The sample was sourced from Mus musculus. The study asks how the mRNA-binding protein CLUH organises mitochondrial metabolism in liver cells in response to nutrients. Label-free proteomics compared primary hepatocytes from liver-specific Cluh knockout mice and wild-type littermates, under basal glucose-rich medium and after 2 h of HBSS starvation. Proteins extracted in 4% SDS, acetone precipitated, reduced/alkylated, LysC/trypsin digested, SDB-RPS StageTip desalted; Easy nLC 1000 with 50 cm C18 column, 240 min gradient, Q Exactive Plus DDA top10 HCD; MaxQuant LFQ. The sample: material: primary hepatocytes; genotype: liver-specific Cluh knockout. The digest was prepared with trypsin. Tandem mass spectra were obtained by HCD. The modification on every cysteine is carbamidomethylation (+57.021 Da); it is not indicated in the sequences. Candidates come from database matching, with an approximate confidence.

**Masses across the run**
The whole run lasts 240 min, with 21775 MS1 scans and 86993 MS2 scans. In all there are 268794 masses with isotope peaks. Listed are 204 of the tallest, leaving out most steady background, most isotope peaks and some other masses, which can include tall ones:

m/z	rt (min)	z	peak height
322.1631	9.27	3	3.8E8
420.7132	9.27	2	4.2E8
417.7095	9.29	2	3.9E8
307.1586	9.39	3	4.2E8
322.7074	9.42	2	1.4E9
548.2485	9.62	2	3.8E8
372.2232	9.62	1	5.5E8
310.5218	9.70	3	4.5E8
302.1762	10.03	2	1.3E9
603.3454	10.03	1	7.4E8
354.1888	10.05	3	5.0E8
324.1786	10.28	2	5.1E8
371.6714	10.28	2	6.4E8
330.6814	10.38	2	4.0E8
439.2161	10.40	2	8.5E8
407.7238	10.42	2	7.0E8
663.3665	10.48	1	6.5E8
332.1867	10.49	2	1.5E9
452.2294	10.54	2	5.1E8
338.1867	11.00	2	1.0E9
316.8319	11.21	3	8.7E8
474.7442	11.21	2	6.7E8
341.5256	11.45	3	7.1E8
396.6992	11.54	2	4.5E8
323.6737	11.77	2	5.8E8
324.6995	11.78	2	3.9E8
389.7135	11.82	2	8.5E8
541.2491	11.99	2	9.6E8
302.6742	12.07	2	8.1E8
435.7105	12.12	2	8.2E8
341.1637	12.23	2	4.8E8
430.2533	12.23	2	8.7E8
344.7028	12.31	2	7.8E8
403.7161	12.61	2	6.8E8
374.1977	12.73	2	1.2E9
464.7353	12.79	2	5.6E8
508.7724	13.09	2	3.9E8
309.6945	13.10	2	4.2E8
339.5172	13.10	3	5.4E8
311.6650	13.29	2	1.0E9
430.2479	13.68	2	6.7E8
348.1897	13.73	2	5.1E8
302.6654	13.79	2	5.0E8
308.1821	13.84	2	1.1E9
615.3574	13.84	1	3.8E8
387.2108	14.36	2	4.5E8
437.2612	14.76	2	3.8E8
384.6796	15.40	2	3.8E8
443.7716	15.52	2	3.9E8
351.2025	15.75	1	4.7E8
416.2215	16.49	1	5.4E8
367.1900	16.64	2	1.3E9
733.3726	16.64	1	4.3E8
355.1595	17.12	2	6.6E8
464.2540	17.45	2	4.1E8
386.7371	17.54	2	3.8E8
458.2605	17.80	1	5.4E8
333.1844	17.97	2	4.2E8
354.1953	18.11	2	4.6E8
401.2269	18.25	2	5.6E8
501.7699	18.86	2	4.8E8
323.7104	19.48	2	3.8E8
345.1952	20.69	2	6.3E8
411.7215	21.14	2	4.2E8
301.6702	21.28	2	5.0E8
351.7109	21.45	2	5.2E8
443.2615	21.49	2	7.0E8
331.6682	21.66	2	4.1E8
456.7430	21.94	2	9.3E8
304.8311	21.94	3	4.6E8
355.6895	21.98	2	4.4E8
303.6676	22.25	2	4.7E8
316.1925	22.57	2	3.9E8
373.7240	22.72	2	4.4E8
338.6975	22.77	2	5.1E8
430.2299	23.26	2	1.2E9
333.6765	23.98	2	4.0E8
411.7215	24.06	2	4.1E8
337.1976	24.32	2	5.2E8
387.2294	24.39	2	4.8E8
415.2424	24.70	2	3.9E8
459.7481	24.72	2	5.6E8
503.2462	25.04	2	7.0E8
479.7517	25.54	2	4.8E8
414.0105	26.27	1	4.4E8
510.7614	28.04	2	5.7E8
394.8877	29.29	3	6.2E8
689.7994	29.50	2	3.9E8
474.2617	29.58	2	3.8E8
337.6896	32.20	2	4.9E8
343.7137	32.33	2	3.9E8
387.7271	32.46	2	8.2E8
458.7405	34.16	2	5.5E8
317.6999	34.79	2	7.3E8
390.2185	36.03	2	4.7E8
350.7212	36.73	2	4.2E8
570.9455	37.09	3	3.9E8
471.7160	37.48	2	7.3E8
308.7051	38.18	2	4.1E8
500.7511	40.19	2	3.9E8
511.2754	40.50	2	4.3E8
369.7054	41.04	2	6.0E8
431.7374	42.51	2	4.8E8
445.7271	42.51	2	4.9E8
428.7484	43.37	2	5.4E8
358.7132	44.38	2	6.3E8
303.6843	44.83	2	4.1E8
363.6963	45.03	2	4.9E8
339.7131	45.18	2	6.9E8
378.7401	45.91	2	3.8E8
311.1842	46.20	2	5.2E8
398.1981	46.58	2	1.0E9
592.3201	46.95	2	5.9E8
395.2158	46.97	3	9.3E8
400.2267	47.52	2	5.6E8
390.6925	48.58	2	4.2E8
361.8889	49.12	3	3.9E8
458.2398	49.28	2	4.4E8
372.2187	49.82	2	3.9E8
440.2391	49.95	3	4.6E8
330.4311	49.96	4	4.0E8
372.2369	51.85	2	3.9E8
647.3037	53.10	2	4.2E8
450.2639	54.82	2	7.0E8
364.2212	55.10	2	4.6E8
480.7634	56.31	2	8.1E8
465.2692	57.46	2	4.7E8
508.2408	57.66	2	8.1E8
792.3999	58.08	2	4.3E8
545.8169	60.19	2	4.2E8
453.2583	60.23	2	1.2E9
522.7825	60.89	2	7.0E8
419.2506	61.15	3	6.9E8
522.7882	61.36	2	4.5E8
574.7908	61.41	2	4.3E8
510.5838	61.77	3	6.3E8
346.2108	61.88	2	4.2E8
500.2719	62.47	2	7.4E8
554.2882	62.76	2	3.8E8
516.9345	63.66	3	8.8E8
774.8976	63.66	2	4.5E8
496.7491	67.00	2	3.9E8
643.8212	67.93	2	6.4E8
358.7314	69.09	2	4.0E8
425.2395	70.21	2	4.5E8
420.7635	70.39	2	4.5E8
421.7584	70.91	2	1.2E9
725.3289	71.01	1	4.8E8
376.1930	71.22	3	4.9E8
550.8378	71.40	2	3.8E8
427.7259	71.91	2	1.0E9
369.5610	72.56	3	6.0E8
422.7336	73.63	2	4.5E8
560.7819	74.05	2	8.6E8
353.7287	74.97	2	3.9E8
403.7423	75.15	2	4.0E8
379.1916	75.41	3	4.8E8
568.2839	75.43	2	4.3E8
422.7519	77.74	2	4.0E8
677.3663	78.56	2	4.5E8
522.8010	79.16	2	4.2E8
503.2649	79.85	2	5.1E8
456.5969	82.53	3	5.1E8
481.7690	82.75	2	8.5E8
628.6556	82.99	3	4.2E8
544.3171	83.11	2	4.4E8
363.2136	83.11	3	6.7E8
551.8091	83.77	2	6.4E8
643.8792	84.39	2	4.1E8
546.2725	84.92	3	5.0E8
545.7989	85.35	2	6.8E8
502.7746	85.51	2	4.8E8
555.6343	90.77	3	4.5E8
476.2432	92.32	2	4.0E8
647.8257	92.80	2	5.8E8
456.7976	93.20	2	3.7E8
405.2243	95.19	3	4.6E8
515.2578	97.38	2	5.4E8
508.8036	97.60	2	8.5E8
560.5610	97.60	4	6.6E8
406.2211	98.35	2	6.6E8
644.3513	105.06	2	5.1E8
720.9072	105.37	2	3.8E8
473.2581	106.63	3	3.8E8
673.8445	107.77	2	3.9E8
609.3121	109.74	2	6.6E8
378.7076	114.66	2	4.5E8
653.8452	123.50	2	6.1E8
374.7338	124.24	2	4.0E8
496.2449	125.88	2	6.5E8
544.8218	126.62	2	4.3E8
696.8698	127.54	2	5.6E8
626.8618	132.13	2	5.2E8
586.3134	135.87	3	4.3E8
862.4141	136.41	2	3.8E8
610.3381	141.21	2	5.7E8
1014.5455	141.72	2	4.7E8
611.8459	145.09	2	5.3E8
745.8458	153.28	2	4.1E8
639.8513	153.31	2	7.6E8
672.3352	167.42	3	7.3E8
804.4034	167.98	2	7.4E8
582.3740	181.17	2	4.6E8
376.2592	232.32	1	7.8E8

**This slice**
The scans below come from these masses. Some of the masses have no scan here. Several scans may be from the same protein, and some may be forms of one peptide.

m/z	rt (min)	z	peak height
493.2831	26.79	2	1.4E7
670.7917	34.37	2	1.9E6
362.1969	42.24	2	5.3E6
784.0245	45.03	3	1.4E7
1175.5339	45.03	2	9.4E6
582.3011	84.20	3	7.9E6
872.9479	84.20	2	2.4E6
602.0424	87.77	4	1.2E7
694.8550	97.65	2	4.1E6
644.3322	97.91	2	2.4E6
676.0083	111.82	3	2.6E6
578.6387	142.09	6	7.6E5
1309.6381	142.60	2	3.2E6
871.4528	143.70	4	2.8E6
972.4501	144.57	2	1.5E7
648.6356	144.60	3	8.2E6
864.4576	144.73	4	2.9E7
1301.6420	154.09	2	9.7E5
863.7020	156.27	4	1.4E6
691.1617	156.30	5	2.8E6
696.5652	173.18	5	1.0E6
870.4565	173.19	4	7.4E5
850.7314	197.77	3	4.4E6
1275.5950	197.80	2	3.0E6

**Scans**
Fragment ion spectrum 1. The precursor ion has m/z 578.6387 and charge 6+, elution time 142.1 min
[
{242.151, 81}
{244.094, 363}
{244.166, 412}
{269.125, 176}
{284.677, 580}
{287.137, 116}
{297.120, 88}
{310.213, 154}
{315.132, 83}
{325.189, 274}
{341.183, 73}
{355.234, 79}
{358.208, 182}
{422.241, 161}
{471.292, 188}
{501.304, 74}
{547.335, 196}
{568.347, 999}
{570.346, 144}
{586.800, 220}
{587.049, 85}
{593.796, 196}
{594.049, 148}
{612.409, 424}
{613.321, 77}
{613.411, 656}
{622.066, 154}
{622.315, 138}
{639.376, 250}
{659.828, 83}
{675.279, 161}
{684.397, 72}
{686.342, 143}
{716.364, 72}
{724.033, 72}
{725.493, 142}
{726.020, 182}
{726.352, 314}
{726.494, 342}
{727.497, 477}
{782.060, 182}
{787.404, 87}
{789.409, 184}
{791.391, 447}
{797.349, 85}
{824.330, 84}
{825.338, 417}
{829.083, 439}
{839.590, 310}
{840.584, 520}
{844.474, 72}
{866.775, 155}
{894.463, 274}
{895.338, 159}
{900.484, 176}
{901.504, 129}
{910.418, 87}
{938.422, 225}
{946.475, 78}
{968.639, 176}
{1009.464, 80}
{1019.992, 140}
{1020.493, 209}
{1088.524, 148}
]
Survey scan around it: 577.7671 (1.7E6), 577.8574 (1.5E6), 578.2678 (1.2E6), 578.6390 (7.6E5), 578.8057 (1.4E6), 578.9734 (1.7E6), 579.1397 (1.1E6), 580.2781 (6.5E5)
Fragment assignments: 244.17 = y2 +PK, 358.21 = y3 +N, 471.29 = y4 +L, 568.35 = y5 +P, 284.68 = y5 2+, 639.38 = y6 +A, 900.48 = y16 2+, 1019.99 = b16 2+, 1088.52 = b17 2+ +H, 726.02 = b17 3+, 791.39 = b19 3+ +PV, 829.08 = b20 3+ +L, 866.78 = b21 3+ +L, 341.18 = y3-NH3, 946.48 = b15-H2O 2+, 310.21 = int. PVL, 325.19 = int. PLN, 422.24 = int. PLNP, 726.35 = b17 3+ M+1, 1020.49 = b16 2+ M+1
Match: IWHHTFYNELRVAP(ox)EEHPVLLTEAPLNPK (long shot, 15%); alternatively IW(ox)HHTFYNELRVAPEEHPVLLTEAPLNPK (long shot, 10%)
The doubt is over which residue is modified.

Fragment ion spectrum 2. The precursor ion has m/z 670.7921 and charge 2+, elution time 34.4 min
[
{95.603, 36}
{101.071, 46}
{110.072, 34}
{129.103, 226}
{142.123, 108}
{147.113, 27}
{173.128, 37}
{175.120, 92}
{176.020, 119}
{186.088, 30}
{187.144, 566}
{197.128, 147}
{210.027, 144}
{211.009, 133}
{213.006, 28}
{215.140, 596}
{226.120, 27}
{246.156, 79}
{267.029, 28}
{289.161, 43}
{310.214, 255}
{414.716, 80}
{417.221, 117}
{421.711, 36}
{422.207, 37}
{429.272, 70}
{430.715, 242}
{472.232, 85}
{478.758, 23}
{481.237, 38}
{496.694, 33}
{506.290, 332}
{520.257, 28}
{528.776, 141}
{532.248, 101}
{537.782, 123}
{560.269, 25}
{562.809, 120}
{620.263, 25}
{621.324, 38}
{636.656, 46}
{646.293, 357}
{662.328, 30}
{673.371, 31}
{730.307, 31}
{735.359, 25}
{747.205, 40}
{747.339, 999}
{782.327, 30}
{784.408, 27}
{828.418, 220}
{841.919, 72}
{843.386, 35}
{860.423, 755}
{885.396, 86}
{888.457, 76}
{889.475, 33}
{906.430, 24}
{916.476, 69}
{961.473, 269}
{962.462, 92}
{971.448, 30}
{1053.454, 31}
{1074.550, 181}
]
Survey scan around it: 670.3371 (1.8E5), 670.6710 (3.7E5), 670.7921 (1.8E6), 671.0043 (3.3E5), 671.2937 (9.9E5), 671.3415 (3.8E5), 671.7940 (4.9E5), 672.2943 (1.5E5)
Fragment assignments: none made
Match: no reliable match

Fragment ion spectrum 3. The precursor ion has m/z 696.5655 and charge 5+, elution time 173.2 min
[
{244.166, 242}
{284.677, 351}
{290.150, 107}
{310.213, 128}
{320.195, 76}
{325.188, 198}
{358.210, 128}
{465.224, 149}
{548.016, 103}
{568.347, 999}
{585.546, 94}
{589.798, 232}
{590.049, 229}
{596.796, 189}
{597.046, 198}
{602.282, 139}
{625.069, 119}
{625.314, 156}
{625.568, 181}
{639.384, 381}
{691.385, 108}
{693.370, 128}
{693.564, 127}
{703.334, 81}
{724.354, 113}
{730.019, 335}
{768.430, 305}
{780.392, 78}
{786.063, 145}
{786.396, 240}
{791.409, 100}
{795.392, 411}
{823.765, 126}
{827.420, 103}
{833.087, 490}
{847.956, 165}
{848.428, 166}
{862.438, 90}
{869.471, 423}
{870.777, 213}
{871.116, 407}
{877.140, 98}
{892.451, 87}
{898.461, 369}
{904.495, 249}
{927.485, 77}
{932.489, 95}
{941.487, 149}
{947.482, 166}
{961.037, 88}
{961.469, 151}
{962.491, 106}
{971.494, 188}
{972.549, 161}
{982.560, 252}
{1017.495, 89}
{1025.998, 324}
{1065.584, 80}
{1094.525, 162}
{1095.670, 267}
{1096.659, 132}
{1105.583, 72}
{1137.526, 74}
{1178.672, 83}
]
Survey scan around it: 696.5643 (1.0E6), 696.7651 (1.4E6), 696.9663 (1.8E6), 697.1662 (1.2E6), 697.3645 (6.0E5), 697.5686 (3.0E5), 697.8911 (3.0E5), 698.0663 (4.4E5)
Fragment assignments: 244.17 = y2 +PK, 358.21 = y3 +N, 568.35 = y5 +PL, 284.68 = y5 2+, 639.38 = y6 +A, 320.20 = y6 2+, 768.43 = y7 +E, 869.47 = y8 +T, 982.56 = y9 +L, 877.14 = y23 3+, 465.22 = b3 +(fo)-IWH, 602.28 = b4 +H, 703.33 = b5 +T, 848.43 = b13 2+, 961.47 = b15 2+ +PE, 1026.00 = b16 2+ +E, 1094.53 = b17 2+ +H, 730.02 = b17 3+, 795.39 = b19 3+ +PV, 833.09 = b20 3+ +L, 870.78 = b21 3+ +L, 947.48 = b23 3+ +TE, 310.21 = int. PVL, 325.19 = int. PLN, 871.12 = b21 3+ M+1
Match: (fo)-IWHHTFYNELRVAPEEHPVLLTEAPLNPK (likely, 80%)

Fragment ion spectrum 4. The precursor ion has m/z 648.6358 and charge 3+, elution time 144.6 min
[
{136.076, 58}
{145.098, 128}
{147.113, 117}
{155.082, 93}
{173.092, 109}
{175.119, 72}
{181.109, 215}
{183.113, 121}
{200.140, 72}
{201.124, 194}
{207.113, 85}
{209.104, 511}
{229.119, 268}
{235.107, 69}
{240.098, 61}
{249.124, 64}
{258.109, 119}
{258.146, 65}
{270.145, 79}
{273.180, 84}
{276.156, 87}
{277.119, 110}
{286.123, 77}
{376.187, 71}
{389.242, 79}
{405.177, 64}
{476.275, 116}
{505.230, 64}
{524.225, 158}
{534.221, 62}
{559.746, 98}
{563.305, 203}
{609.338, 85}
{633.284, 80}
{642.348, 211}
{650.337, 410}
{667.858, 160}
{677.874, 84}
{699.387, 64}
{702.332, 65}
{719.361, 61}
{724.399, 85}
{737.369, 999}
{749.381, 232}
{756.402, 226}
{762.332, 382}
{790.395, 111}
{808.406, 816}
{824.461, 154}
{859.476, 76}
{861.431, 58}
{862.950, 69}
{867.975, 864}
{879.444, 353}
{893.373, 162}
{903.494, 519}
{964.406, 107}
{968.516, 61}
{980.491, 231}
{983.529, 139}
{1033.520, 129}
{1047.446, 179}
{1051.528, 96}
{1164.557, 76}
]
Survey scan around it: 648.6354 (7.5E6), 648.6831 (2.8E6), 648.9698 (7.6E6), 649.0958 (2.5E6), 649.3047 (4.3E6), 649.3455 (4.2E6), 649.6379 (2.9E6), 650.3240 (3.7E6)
Fragment assignments: 147.11 = y1 +K, 276.16 = y2 +E, 389.24 = y3 +L, 476.28 = y4 +S, 563.31 = y5 +S, 650.34 = y6 +S, 737.37 = y7 +S, 808.41 = y8 +A, 879.44 = y9 +A, 980.49 = y10 +T, 1051.53 = y11 +A, 229.12 = b2 +LD, 376.19 = b3 +F, 505.23 = b4 +E, 633.28 = b5 +Q, 762.33 = b6 +E, 893.37 = b7 +M, 964.41 = b8 +A, 258.15 = y2-H2O, 719.36 = y7-H2O, 790.40 = y8-H2O, 861.43 = y9-H2O, 1033.52 = y11-H2O, 1164.56 = y12-H2O, 1047.45 = b9-H2O, 201.12 = a2, 145.10 = int. AT-CO, 155.08 = int. AT-H2O, 173.09 = int. AT, 240.10 = int. EQ-H2O, 249.12 = int. FE-CO, 258.11 = int. EQ, 277.12 = int. FE, 405.18 = int. FEQ, 534.22 = int. FEQE
Match: LDFEQEMATAASSSSLEK (near certain, 99%)

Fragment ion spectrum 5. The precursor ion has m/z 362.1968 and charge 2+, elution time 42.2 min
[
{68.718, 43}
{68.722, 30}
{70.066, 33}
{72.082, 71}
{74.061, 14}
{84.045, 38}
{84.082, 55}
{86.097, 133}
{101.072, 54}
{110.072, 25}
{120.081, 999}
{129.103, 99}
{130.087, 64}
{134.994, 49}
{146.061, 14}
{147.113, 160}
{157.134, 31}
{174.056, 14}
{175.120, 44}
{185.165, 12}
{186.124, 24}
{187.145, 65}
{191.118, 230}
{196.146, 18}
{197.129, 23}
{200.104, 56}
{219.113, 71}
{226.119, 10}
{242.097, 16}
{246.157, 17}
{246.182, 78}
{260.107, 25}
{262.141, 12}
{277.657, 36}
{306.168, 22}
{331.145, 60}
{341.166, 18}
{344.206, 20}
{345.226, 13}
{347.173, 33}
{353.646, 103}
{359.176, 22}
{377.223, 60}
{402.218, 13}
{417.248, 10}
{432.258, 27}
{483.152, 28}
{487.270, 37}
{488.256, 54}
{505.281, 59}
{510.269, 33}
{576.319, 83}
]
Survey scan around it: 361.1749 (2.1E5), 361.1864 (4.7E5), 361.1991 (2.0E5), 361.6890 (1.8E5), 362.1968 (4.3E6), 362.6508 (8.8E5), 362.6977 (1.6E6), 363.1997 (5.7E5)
Fragment assignments: none made
Match: unassigned

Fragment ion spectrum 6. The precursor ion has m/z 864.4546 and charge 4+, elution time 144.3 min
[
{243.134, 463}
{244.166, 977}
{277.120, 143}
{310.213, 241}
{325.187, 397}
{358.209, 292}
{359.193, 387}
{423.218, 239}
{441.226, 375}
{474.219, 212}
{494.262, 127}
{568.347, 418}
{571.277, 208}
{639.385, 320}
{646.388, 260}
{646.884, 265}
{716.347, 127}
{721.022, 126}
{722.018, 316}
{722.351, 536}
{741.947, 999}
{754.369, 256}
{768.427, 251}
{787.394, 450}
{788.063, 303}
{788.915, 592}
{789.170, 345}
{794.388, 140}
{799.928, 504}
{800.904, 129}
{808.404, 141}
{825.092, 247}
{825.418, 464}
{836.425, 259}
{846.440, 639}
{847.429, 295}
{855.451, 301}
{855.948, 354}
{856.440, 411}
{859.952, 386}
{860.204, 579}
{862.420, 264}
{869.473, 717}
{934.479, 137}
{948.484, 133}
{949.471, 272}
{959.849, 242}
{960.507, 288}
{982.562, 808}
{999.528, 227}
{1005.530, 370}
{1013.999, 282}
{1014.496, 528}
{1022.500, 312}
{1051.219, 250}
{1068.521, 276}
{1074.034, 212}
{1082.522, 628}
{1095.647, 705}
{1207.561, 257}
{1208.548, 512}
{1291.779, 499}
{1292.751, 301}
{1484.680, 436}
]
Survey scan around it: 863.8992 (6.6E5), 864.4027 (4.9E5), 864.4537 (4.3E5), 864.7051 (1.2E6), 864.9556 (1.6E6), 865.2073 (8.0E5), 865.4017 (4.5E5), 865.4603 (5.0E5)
Fragment assignments: 244.17 = y2 +PK, 358.21 = y3 +N, 568.35 = y5 +PL, 639.39 = y6 +A, 768.43 = y7 +E, 869.47 = y8 +T, 982.56 = y9 +L, 1095.65 = y10 +L, 948.48 = b15 2+, 787.39 = b19 3+, 825.09 = b20 3+ +L, 859.95 = prec-H2O 4+, 860.20 = prec-NH3 4+, 325.19 = int. PLN
Match: IWHHSFYNELRVALEEHPTLLTEAPLNPK (very likely, 90%)

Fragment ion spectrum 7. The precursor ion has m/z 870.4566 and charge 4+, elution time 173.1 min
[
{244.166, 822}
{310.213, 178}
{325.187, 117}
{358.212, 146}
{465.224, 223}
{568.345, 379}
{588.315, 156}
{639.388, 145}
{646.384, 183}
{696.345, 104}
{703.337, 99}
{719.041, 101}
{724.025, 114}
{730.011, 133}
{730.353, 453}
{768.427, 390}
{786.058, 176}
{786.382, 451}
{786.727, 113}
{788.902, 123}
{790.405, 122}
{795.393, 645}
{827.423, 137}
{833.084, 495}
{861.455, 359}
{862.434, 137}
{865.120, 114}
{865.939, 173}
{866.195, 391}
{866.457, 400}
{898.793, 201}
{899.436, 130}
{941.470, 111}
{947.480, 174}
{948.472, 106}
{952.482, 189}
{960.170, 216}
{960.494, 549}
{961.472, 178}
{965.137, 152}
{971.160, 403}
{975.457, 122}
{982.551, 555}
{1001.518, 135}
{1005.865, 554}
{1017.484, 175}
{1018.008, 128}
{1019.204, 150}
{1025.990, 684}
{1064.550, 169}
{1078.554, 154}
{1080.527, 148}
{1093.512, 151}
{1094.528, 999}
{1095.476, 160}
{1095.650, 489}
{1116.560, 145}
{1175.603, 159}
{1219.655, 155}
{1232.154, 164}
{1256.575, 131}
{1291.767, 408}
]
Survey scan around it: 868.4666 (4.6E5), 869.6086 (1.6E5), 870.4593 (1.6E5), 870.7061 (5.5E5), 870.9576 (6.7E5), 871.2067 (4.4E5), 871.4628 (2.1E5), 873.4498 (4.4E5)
Fragment assignments: none made
Match: no reliable match

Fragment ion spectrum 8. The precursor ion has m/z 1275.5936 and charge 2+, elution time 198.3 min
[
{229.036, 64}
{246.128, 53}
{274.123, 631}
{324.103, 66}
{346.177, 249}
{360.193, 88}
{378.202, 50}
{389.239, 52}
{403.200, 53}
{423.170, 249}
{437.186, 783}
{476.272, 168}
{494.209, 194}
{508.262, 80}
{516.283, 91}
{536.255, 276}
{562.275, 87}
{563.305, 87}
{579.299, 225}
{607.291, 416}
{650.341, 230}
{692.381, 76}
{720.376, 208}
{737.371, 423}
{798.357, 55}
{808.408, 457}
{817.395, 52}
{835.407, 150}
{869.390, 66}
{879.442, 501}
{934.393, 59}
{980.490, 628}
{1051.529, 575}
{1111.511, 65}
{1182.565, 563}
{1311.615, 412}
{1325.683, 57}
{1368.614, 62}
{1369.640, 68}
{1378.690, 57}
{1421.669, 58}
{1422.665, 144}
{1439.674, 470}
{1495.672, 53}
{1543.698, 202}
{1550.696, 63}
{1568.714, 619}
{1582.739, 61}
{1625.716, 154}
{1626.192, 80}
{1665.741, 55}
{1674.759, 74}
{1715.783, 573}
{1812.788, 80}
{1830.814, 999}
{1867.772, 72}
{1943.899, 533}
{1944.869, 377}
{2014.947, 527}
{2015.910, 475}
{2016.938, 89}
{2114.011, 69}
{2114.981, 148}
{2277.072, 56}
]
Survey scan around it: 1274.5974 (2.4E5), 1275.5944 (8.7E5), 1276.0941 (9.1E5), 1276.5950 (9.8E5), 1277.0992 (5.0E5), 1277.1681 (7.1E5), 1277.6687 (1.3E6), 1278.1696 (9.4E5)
Relative to scan 4, this peptide measures about 606.29 Da heavier. Shared peaks include scan 4's y4, y5, y6, y7, y8, y9, y10 and y11. Shifted by that mass: scan 4's b2 to 835.41 (b7 here), b4 to 1111.51 (b9 here), b6 to 1368.61 (b11 here).
Fragment assignments: 389.24 = y3 +LEK, 476.27 = y4 +S, 563.31 = y5 +S, 650.34 = y6 +S, 737.37 = y7 +S, 808.41 = y8 +A, 879.44 = y9 +A, 980.49 = y10 +T, 1051.53 = y11 +A, 1182.57 = y12 +M, 1311.62 = y13 +E, 1439.67 = y14 +Q, 1568.71 = y15 +E, 1715.78 = y16 +F, 1830.81 = y17 +D, 1943.90 = y18 +L, 2014.95 = y19 +A, 2114.01 = y20 +V, 2277.07 = y21 +Y, 274.12 = b2 +LC, 437.19 = b3 +Y, 536.26 = b4 +V, 607.29 = b5 +A, 720.38 = b6 +L, 835.41 = b7 +D, 1111.51 = b9 +FE, 1368.61 = b11 +QE, 1421.67 = y14-H2O, 1550.70 = y15-H2O, 1812.79 = y17-H2O, 817.40 = b7-H2O, 246.13 = a2, 508.26 = a4, 579.30 = a5, 692.38 = a6, 324.10 = int. CY, 423.17 = int. CYV, 494.21 = int. CYVA
Match: LCYVALDFEQEMATAASSSSLEK (near certain, 99%)

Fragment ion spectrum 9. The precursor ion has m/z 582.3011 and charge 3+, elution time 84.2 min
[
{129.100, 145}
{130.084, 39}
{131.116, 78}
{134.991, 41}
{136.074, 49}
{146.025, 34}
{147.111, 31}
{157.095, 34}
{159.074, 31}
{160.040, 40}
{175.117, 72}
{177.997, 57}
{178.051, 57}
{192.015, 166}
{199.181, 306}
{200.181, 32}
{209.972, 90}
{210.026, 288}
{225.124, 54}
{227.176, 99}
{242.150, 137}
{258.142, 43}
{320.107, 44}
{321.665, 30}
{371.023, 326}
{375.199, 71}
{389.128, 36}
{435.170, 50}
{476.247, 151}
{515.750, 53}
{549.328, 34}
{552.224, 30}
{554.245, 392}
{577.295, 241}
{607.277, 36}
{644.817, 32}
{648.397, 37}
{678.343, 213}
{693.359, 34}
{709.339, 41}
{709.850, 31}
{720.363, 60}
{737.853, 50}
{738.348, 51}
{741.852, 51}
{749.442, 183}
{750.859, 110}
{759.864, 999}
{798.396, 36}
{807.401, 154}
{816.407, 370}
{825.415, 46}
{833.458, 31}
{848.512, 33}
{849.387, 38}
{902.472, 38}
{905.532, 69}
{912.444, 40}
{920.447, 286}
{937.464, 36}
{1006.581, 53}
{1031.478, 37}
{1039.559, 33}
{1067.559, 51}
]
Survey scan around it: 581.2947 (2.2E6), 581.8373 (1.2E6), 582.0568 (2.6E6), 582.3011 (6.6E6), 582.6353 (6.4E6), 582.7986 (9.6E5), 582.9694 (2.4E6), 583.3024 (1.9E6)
Fragment assignments: 175.12 = y1 +R, 375.20 = y3 +AE, 476.25 = y4 +T, 577.30 = y5 +T, 678.34 = y6 +T, 825.42 = y7 +F, 912.44 = y8 +S, 644.82 = y11 2+ +RGY, 709.34 = y12 2+ +E, 759.86 = y13 2+ +T, 816.41 = y14 2+ +L, 227.18 = b2 +IL, 833.46 = b7, 1067.56 = b9 +SF, 807.40 = y7-H2O, 750.86 = y13-H2O 2+, 902.47 = b8-H2O, 199.18 = a2, 1039.56 = a9, 136.07 = Imm-Y
Match: ILTERGYSFTTTAER (near certain, 99%)

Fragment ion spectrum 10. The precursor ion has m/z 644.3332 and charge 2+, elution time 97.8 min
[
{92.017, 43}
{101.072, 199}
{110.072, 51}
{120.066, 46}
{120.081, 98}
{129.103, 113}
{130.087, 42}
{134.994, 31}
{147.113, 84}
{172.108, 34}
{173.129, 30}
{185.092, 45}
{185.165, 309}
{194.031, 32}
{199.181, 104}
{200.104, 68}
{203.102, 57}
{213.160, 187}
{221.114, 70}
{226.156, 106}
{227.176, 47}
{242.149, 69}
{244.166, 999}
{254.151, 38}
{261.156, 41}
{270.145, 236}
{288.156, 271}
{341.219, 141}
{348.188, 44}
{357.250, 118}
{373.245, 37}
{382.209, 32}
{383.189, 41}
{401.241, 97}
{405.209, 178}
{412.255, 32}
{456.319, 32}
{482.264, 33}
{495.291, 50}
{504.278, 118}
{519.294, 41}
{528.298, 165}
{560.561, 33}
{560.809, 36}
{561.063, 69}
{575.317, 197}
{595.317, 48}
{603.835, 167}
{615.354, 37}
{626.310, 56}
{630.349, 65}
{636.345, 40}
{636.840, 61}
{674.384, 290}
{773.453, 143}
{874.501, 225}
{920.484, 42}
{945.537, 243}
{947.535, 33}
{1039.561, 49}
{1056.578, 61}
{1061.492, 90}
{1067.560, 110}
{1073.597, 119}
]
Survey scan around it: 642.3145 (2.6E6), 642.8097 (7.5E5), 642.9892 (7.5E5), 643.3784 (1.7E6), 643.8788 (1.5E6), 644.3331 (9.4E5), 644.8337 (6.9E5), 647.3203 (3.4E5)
Against scan 9, the neutral mass is about 457.23 Da lighter. Shared peaks include scan 9's b2 and b9. Moved by the same mass: scan 9's y5 to 120.07 (y1 here), y6 to 221.11 (y2 here).
Fragment assignments: 120.07 = y1 +T, 221.11 = y2 +T, 1061.49 = y9, 227.18 = b2 +IL, 920.48 = b8, 1067.56 = b9 +F, 203.10 = y2-H2O, 199.18 = a2, 1039.56 = a9, 120.08 = Imm-F
Match: ILTERGYSFTT (toss-up, 60%)

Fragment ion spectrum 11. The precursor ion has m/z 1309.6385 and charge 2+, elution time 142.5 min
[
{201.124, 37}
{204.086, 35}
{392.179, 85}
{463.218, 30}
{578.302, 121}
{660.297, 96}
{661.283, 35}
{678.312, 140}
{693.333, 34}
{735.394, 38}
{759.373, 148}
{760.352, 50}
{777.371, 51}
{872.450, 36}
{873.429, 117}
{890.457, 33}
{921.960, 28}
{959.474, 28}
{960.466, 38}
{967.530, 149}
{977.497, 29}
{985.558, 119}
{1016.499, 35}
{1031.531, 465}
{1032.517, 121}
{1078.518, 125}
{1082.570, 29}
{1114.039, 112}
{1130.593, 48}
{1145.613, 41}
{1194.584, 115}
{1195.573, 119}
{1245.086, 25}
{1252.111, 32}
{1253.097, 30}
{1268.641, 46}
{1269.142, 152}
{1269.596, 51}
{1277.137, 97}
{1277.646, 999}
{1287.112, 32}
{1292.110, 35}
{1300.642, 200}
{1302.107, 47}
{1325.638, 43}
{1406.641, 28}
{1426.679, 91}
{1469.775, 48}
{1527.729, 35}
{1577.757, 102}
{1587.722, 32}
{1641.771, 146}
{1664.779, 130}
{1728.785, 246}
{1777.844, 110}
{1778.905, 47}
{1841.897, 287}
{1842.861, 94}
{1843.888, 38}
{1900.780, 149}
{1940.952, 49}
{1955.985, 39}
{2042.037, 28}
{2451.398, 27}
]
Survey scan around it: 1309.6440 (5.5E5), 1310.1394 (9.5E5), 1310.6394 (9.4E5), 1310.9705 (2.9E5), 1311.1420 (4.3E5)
Fragment assignments: 578.30 = y4, 693.33 = y5 +D, 1031.53 = y9, 1194.58 = y10 +Y, 1325.64 = y11 +M, 1426.68 = y12 +T, 1527.73 = y13 +T, 1641.77 = y15 +GG, 1728.79 = y16 +S, 1841.90 = y17 +L, 1940.95 = y18 +V, 2042.04 = y19 +T, 1078.52 = y20 2+ +N, 1114.04 = y21 2+ +A, 1195.57 = y22 2+ +Y, 1252.11 = y23 2+ +L, 392.18 = b3 +DLY, 463.22 = b4 +A, 678.31 = b6 +NT, 777.37 = b7 +V, 890.46 = b8 +L, 977.50 = b9 +S, 1587.72 = b15, 967.53 = y9-CH4SO, 1130.59 = y10-CH4SO, 660.30 = b6-H2O, 661.28 = b6-NH3, 759.37 = b7-H2O, 760.35 = b7-NH3, 872.45 = b8-H2O, 873.43 = b8-NH3, 959.47 = b9-H2O, 960.47 = b9-NH3, 1016.50 = b10-H2O, 1406.64 = b14-H2O, 201.12 = a2, 1300.64 = prec-H2O 2+
Match: DLYANTVLSGGTTMYPGIADRM(ox)QK (toss-up, 50%); alternatively DLYANTVLSGGTTMYPGLADRM(ox)QK (toss-up, 50%)
I/L variants: identical fragment masses.

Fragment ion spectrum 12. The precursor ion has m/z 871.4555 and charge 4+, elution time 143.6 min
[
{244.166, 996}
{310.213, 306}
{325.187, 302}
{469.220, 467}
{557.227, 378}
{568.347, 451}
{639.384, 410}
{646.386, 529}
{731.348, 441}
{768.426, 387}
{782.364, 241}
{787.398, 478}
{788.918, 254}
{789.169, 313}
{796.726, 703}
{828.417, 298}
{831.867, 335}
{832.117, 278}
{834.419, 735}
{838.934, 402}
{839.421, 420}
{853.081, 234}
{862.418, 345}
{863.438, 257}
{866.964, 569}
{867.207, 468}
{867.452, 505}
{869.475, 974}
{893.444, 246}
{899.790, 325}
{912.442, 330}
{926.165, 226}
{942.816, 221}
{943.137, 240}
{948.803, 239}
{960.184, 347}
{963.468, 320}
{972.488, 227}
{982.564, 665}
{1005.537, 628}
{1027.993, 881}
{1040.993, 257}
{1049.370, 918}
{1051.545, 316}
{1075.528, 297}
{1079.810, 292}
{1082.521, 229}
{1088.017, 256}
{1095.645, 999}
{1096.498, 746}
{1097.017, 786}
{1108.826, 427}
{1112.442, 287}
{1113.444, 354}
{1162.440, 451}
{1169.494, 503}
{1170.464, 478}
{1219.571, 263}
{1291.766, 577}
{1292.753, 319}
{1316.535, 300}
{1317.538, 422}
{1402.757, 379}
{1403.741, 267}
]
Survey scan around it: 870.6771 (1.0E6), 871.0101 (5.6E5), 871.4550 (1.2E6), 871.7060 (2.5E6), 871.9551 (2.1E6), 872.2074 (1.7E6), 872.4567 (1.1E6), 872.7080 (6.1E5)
Fragment assignments: 244.17 = y2 +PK, 568.35 = y5 +PLN, 639.38 = y6 +A, 768.43 = y7 +E, 869.48 = y8 +T, 982.56 = y9 +L, 1095.65 = y10 +L, 1291.77 = y12 +PV, 646.39 = y12 2+, 926.17 = y24 3+, 1005.54 = y26 3+ +HT, 469.22 = b3 +IW(diox)H, 963.47 = b15 2+, 1027.99 = b16 2+ +E, 731.35 = b17 3+ +H, 796.73 = b19 3+ +PV, 834.42 = b20 3+ +L, 948.80 = b23 3+ +LTE, 972.49 = b24 3+ +A, 1088.02 = b17-NH3 2+, 310.21 = int. PVL, 325.19 = int. PLN
Match: IW(diox)HHTFYNELRVAPEEHPVLLTEAPLNPK (long shot, 35%)

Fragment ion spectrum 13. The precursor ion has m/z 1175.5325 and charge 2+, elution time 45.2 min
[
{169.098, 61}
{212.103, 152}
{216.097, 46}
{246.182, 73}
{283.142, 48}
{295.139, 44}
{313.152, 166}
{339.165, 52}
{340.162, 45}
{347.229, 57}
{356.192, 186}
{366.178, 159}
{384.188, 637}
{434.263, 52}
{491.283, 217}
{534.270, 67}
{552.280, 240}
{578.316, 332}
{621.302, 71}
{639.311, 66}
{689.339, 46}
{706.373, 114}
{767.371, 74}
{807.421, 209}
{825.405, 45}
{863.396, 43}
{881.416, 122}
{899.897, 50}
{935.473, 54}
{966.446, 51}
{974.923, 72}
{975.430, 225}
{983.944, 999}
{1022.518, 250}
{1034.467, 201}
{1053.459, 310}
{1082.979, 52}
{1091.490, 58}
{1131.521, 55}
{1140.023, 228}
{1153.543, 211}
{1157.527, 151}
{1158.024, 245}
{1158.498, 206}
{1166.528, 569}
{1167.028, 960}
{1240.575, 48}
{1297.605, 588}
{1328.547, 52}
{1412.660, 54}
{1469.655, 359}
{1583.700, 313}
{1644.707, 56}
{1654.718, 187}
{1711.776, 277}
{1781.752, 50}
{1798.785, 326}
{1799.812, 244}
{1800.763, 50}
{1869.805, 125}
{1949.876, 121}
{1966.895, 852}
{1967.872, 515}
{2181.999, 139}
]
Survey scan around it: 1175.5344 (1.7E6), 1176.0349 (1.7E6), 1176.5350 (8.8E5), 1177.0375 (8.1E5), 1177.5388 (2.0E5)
Fragment assignments: 246.18 = y2 +VK, 347.23 = y3 +T, 434.26 = y4 +S, 491.28 = y5 +G, 578.32 = y6 +S, 706.37 = y7 +Q, 807.42 = y8 +T, 935.47 = y9 +Q, 1022.52 = y10 +S, 1153.54 = y11 +M, 1240.58 = y12 +S, 1297.61 = y13 +G, 1469.66 = y15 +GD, 1583.70 = y16 +N, 1654.72 = y17 +A, 1711.78 = y18 +G, 1798.79 = y19 +S, 899.90 = y19 2+, 1869.81 = y20 +A, 1966.90 = y21 +P, 983.94 = y21 2+, 1034.47 = y22 2+ +T, 2182.00 = y23 +N, 1091.49 = y23 2+, 1140.02 = y24 2+ +P, 169.10 = b2 +AP, 283.14 = b3 +N, 384.19 = b4 +T, 552.28 = b6 +PA, 639.31 = b7 +S, 767.37 = b9 +GA, 881.42 = b10 +N, 1053.46 = b12 +GD, 1328.55 = b15 +GSM, 1644.71 = b18 +SQT, 689.34 = y7-NH3, 1781.75 = y19-NH3, 1949.88 = y21-NH3, 974.92 = y21-H2O 2+, 975.43 = y21-NH3 2+, 1082.98 = y23-NH3 2+, 1131.52 = y24-NH3 2+, 366.18 = b4-H2O, 534.27 = b6-H2O, 621.30 = b7-H2O, 863.40 = b10-H2O, 356.19 = a4, 1166.53 = prec-H2O 2+, 1167.03 = prec-NH3 2+, 212.10 = int. PN, 216.10 = int. NT, 295.14 = int. PNT-H2O, 313.15 = int. PNT
Match: APNTPASGANGDGSMSQTQSGSTVK (near certain, 99%)

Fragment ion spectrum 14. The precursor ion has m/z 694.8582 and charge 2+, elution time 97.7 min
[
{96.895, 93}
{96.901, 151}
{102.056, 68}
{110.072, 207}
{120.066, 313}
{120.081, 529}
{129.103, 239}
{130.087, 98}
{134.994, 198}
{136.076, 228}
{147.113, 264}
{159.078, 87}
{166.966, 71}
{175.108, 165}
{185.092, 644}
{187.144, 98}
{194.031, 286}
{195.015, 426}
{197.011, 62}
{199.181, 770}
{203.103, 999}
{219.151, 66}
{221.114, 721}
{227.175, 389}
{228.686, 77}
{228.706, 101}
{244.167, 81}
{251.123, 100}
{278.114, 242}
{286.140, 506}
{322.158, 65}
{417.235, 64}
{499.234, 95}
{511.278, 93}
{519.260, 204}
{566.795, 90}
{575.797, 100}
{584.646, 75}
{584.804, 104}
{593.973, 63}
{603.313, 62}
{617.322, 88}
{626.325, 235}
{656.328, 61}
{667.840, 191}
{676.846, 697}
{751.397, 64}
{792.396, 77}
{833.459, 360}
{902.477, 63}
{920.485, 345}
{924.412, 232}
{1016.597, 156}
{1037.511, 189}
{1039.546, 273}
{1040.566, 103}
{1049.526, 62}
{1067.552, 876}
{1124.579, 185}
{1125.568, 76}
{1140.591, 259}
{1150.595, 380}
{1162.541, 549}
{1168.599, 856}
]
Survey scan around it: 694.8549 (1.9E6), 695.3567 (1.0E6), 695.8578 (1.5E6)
Relative to scan 9, this peptide measures about 356.18 Da lighter. Recurring here: that scan's b2, b7 and b9. Shifted by that mass: scan 9's y4 to 120.07 (y1 here), y5 to 221.11 (y2 here), y6 to 322.16 (y3 here).
Fragment assignments: 120.07 = y1 +T, 221.11 = y2 +T, 322.16 = y3 +T, 1162.54 = y10, 227.18 = b2 +IL, 833.46 = b7, 417.24 = b7 2+, 920.49 = b8 +S, 1067.55 = b9 +F, 1168.60 = b10 +T, 584.80 = b10 2+, 102.06 = y1-H2O, 203.10 = y2-H2O, 902.48 = b8-H2O, 1150.60 = b10-H2O, 575.80 = b10-H2O 2+, 626.33 = b11-H2O 2+, 199.18 = a2, 120.08 = Imm-F, 136.08 = Imm-Y
Match: ILTERGYSFTTT (near certain, 99%)

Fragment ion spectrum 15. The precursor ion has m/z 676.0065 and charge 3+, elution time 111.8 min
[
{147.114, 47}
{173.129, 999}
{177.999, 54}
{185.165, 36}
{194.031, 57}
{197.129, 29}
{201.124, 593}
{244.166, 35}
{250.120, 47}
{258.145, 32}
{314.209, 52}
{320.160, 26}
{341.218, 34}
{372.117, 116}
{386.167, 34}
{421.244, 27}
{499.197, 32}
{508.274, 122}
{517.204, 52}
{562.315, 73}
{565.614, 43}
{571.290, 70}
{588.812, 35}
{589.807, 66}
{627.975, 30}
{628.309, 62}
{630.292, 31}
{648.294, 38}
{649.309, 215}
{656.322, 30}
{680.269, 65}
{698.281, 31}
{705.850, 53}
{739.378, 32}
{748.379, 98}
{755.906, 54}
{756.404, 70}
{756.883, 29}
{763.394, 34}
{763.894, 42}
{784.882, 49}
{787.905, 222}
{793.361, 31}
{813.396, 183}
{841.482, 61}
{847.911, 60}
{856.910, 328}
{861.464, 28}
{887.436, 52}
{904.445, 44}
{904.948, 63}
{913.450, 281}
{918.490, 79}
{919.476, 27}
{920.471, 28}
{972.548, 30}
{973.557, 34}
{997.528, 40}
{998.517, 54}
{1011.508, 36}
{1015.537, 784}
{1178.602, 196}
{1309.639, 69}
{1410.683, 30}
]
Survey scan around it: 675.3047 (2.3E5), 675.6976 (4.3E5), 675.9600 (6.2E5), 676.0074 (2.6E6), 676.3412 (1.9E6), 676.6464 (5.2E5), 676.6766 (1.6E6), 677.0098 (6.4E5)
Fragment assignments: 147.11 = y1 +K, 562.32 = y4 +RMQ, 748.38 = y6 +AD, 861.46 = y7 +I, 918.49 = y8 +G, 1015.54 = y9 +P, 508.27 = y9 2+, 1178.60 = y10 +Y, 589.81 = y10 2+, 1309.64 = y11 +M, 1410.68 = y12 +T, 705.85 = y12 2+, 784.88 = y14 2+ +GT, 813.40 = y15 2+ +G, 856.91 = y16 2+ +S, 913.45 = y17 2+ +L, 201.12 = b2 +TV, 314.21 = b3 +L, 258.15 = y2-NH3, 997.53 = y9-H2O, 998.52 = y9-NH3, 847.91 = y16-H2O 2+, 904.45 = y17-H2O 2+, 904.95 = y17-NH3 2+, 173.13 = a2
Match: TVLSGGTTMYPGIADRMQK (toss-up, 50%); alternatively TVLSGGTTMYPGLADRMQK (toss-up, 50%)
I/L variants: identical fragment masses.

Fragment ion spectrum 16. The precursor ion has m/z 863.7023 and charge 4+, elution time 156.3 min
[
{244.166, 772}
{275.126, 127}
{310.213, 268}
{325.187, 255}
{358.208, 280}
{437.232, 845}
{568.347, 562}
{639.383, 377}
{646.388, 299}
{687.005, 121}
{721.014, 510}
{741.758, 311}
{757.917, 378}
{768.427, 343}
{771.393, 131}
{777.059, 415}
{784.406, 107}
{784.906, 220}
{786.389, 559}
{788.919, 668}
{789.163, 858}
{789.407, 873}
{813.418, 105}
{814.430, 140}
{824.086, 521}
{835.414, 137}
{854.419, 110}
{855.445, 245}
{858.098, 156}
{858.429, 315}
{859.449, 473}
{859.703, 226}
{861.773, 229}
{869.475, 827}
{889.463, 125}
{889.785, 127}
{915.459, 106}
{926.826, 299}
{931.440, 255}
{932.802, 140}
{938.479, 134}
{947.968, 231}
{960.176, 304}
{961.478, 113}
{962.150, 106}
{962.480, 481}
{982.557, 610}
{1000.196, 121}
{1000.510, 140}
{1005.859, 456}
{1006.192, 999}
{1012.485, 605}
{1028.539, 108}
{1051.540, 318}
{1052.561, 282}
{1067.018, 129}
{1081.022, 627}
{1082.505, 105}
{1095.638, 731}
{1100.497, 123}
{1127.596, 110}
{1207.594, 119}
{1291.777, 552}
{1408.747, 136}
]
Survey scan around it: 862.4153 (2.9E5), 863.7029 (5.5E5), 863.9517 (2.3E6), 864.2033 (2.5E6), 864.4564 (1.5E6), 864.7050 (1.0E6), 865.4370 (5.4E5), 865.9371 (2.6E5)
Fragment assignments: 244.17 = y2 +PK, 358.21 = y3 +N, 568.35 = y5 +PL, 639.38 = y6 +A, 768.43 = y7 +E, 869.48 = y8 +T, 982.56 = y9 +L, 1095.64 = y10 +L, 1291.78 = y12 +PV, 646.39 = y12 2+, 741.76 = y20 3+, 960.18 = y25 3+, 1005.86 = y26 3+ +H, 1051.54 = y27 3+ +H, 437.23 = b3 +IWH, 1100.50 = b8, 947.97 = b15 2+, 1012.49 = b16 2+ +E, 1081.02 = b17 2+ +H, 721.01 = b17 3+, 786.39 = b19 3+ +PV, 824.09 = b20 3+ +L, 861.77 = b21 3+ +L, 938.48 = b23 3+ +TE, 962.15 = b24 3+ +A, 859.45 = prec-NH3 4+, 275.13 = int. HH, 310.21 = int. PVL, 325.19 = int. PLN, 859.70 = prec-NH3 4+ M+1, 1006.19 = y26 3+ M+1
Match: IWHHTFYN(deam)ELRVAPEEHPVLLTEAPLNPK (very likely, 90%)

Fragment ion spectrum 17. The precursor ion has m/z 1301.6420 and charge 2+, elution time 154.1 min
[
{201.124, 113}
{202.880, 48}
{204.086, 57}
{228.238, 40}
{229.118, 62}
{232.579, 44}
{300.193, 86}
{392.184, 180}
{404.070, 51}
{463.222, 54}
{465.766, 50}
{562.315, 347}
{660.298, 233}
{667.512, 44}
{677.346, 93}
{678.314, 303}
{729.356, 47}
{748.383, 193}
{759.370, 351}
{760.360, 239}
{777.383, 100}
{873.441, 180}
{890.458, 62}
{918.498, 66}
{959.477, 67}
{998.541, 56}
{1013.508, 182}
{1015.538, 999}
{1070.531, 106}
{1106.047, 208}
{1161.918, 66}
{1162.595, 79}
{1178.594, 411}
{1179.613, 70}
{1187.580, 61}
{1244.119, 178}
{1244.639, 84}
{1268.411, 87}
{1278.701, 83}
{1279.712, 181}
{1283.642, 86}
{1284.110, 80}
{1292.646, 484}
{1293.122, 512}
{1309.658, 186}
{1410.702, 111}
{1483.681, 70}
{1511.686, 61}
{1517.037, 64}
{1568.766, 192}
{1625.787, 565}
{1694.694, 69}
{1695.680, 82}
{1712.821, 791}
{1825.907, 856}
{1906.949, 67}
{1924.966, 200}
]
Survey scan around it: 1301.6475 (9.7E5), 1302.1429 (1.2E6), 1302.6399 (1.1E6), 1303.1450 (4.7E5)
Fragment assignments: 562.32 = y4, 677.35 = y5 +D, 748.38 = y6 +A, 918.50 = y8 +GI, 1015.54 = y9 +P, 1178.59 = y10 +Y, 1309.66 = y11 +M, 1410.70 = y12 +T, 1568.77 = y14 +GT, 1625.79 = y15 +G, 1712.82 = y16 +S, 1825.91 = y17 +L, 1924.97 = y18 +V, 1013.51 = y19 2+ +T, 1070.53 = y20 2+ +N, 1106.05 = y21 2+ +A, 1187.58 = y22 2+ +Y, 1244.12 = y23 2+ +L, 229.12 = b2 +DL, 392.18 = b3 +Y, 463.22 = b4 +A, 678.31 = b6 +NT, 777.38 = b7 +V, 890.46 = b8 +L, 1906.95 = y18-H2O, 660.30 = b6-H2O, 759.37 = b7-H2O, 760.36 = b7-NH3, 873.44 = b8-NH3, 959.48 = b9-H2O, 201.12 = a2, 1292.65 = prec-H2O 2+, 1293.12 = prec-NH3 2+, 300.19 = int. VLS
Match: DLYANTVLSGGTTMYPGIADRMQK (toss-up, 50%); alternatively DLYANTVLSGGTTMYPGLADRMQK (toss-up, 50%)
I/L variants: identical fragment masses.

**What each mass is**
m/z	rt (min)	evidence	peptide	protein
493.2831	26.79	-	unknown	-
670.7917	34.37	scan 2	unknown	-
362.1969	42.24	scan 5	unknown	-
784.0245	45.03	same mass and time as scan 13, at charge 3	APNTPASGANGDGSMSQTQSGSTVK	Protease 1 (P15636) of Achromobacter lyticus, a contaminant
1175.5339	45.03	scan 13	APNTPASGANGDGSMSQTQSGSTVK	Protease 1 (P15636) of Achromobacter lyticus, a contaminant
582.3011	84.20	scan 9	ILTERGYSFTTTAER	Actg1 (or a close relative)
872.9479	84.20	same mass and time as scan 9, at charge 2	ILTERGYSFTTTAER	Actg1 (or a close relative)
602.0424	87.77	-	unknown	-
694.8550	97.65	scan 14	ILTERGYSFTTT	Actg1 (or a close relative)
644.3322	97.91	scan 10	ILTERGYSFTT (uncertain)	Actg1 (or a close relative), if the peptide is right
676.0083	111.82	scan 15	TVLSGGTTMYPGIADRMQK (I or L uncertain)	Actg1 (or a close relative)
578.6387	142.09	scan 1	IWHHTFYNELRVAP(ox)EEHPVLLTEAPLNPK (only a guess)	Actg1 (or a close relative), if the peptide is right
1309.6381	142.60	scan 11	DLYANTVLSGGTTMYPGIADRM(ox)QK (I or L uncertain)	Actg1 (or a close relative)
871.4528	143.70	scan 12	IW(diox)HHTFYNELRVAPEEHPVLLTEAPLNPK (only a guess)	Actg1 (or a close relative), if the peptide is right
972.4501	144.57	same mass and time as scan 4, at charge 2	LDFEQEMATAASSSSLEK	Actg1 (or a close relative)
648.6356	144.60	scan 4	LDFEQEMATAASSSSLEK	Actg1 (or a close relative)
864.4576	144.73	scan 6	IWHHSFYNELRVALEEHPTLLTEAPLNPK	a variant or close relative of Actg1
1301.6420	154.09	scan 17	DLYANTVLSGGTTMYPGIADRMQK (I or L uncertain)	Actg1 (or a close relative)
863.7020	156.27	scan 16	IWHHTFYN(deam)ELRVAPEEHPVLLTEAPLNPK	Actg1 (or a close relative)
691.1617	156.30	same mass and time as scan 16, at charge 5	IWHHTFYN(deam)ELRVAPEEHPVLLTEAPLNPK	Actg1 (or a close relative)
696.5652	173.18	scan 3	(fo)-IWHHTFYNELRVAPEEHPVLLTEAPLNPK (uncertain)	Actg1 (or a close relative), if the peptide is right
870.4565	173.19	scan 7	unknown	-
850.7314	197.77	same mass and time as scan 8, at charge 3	LCYVALDFEQEMATAASSSSLEK	Actg1 (or a close relative)
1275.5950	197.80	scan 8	LCYVALDFEQEMATAASSSSLEK	Actg1 (or a close relative)

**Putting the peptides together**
- Scans 4, 6, 8, 9, 11, 14, 15, 16 and 17: 8 peptides of Actin, cytoplasmic 2 (Actg1, P63260) or of its close relatives. Scans 1, 3, 10 and 12 may belong here too.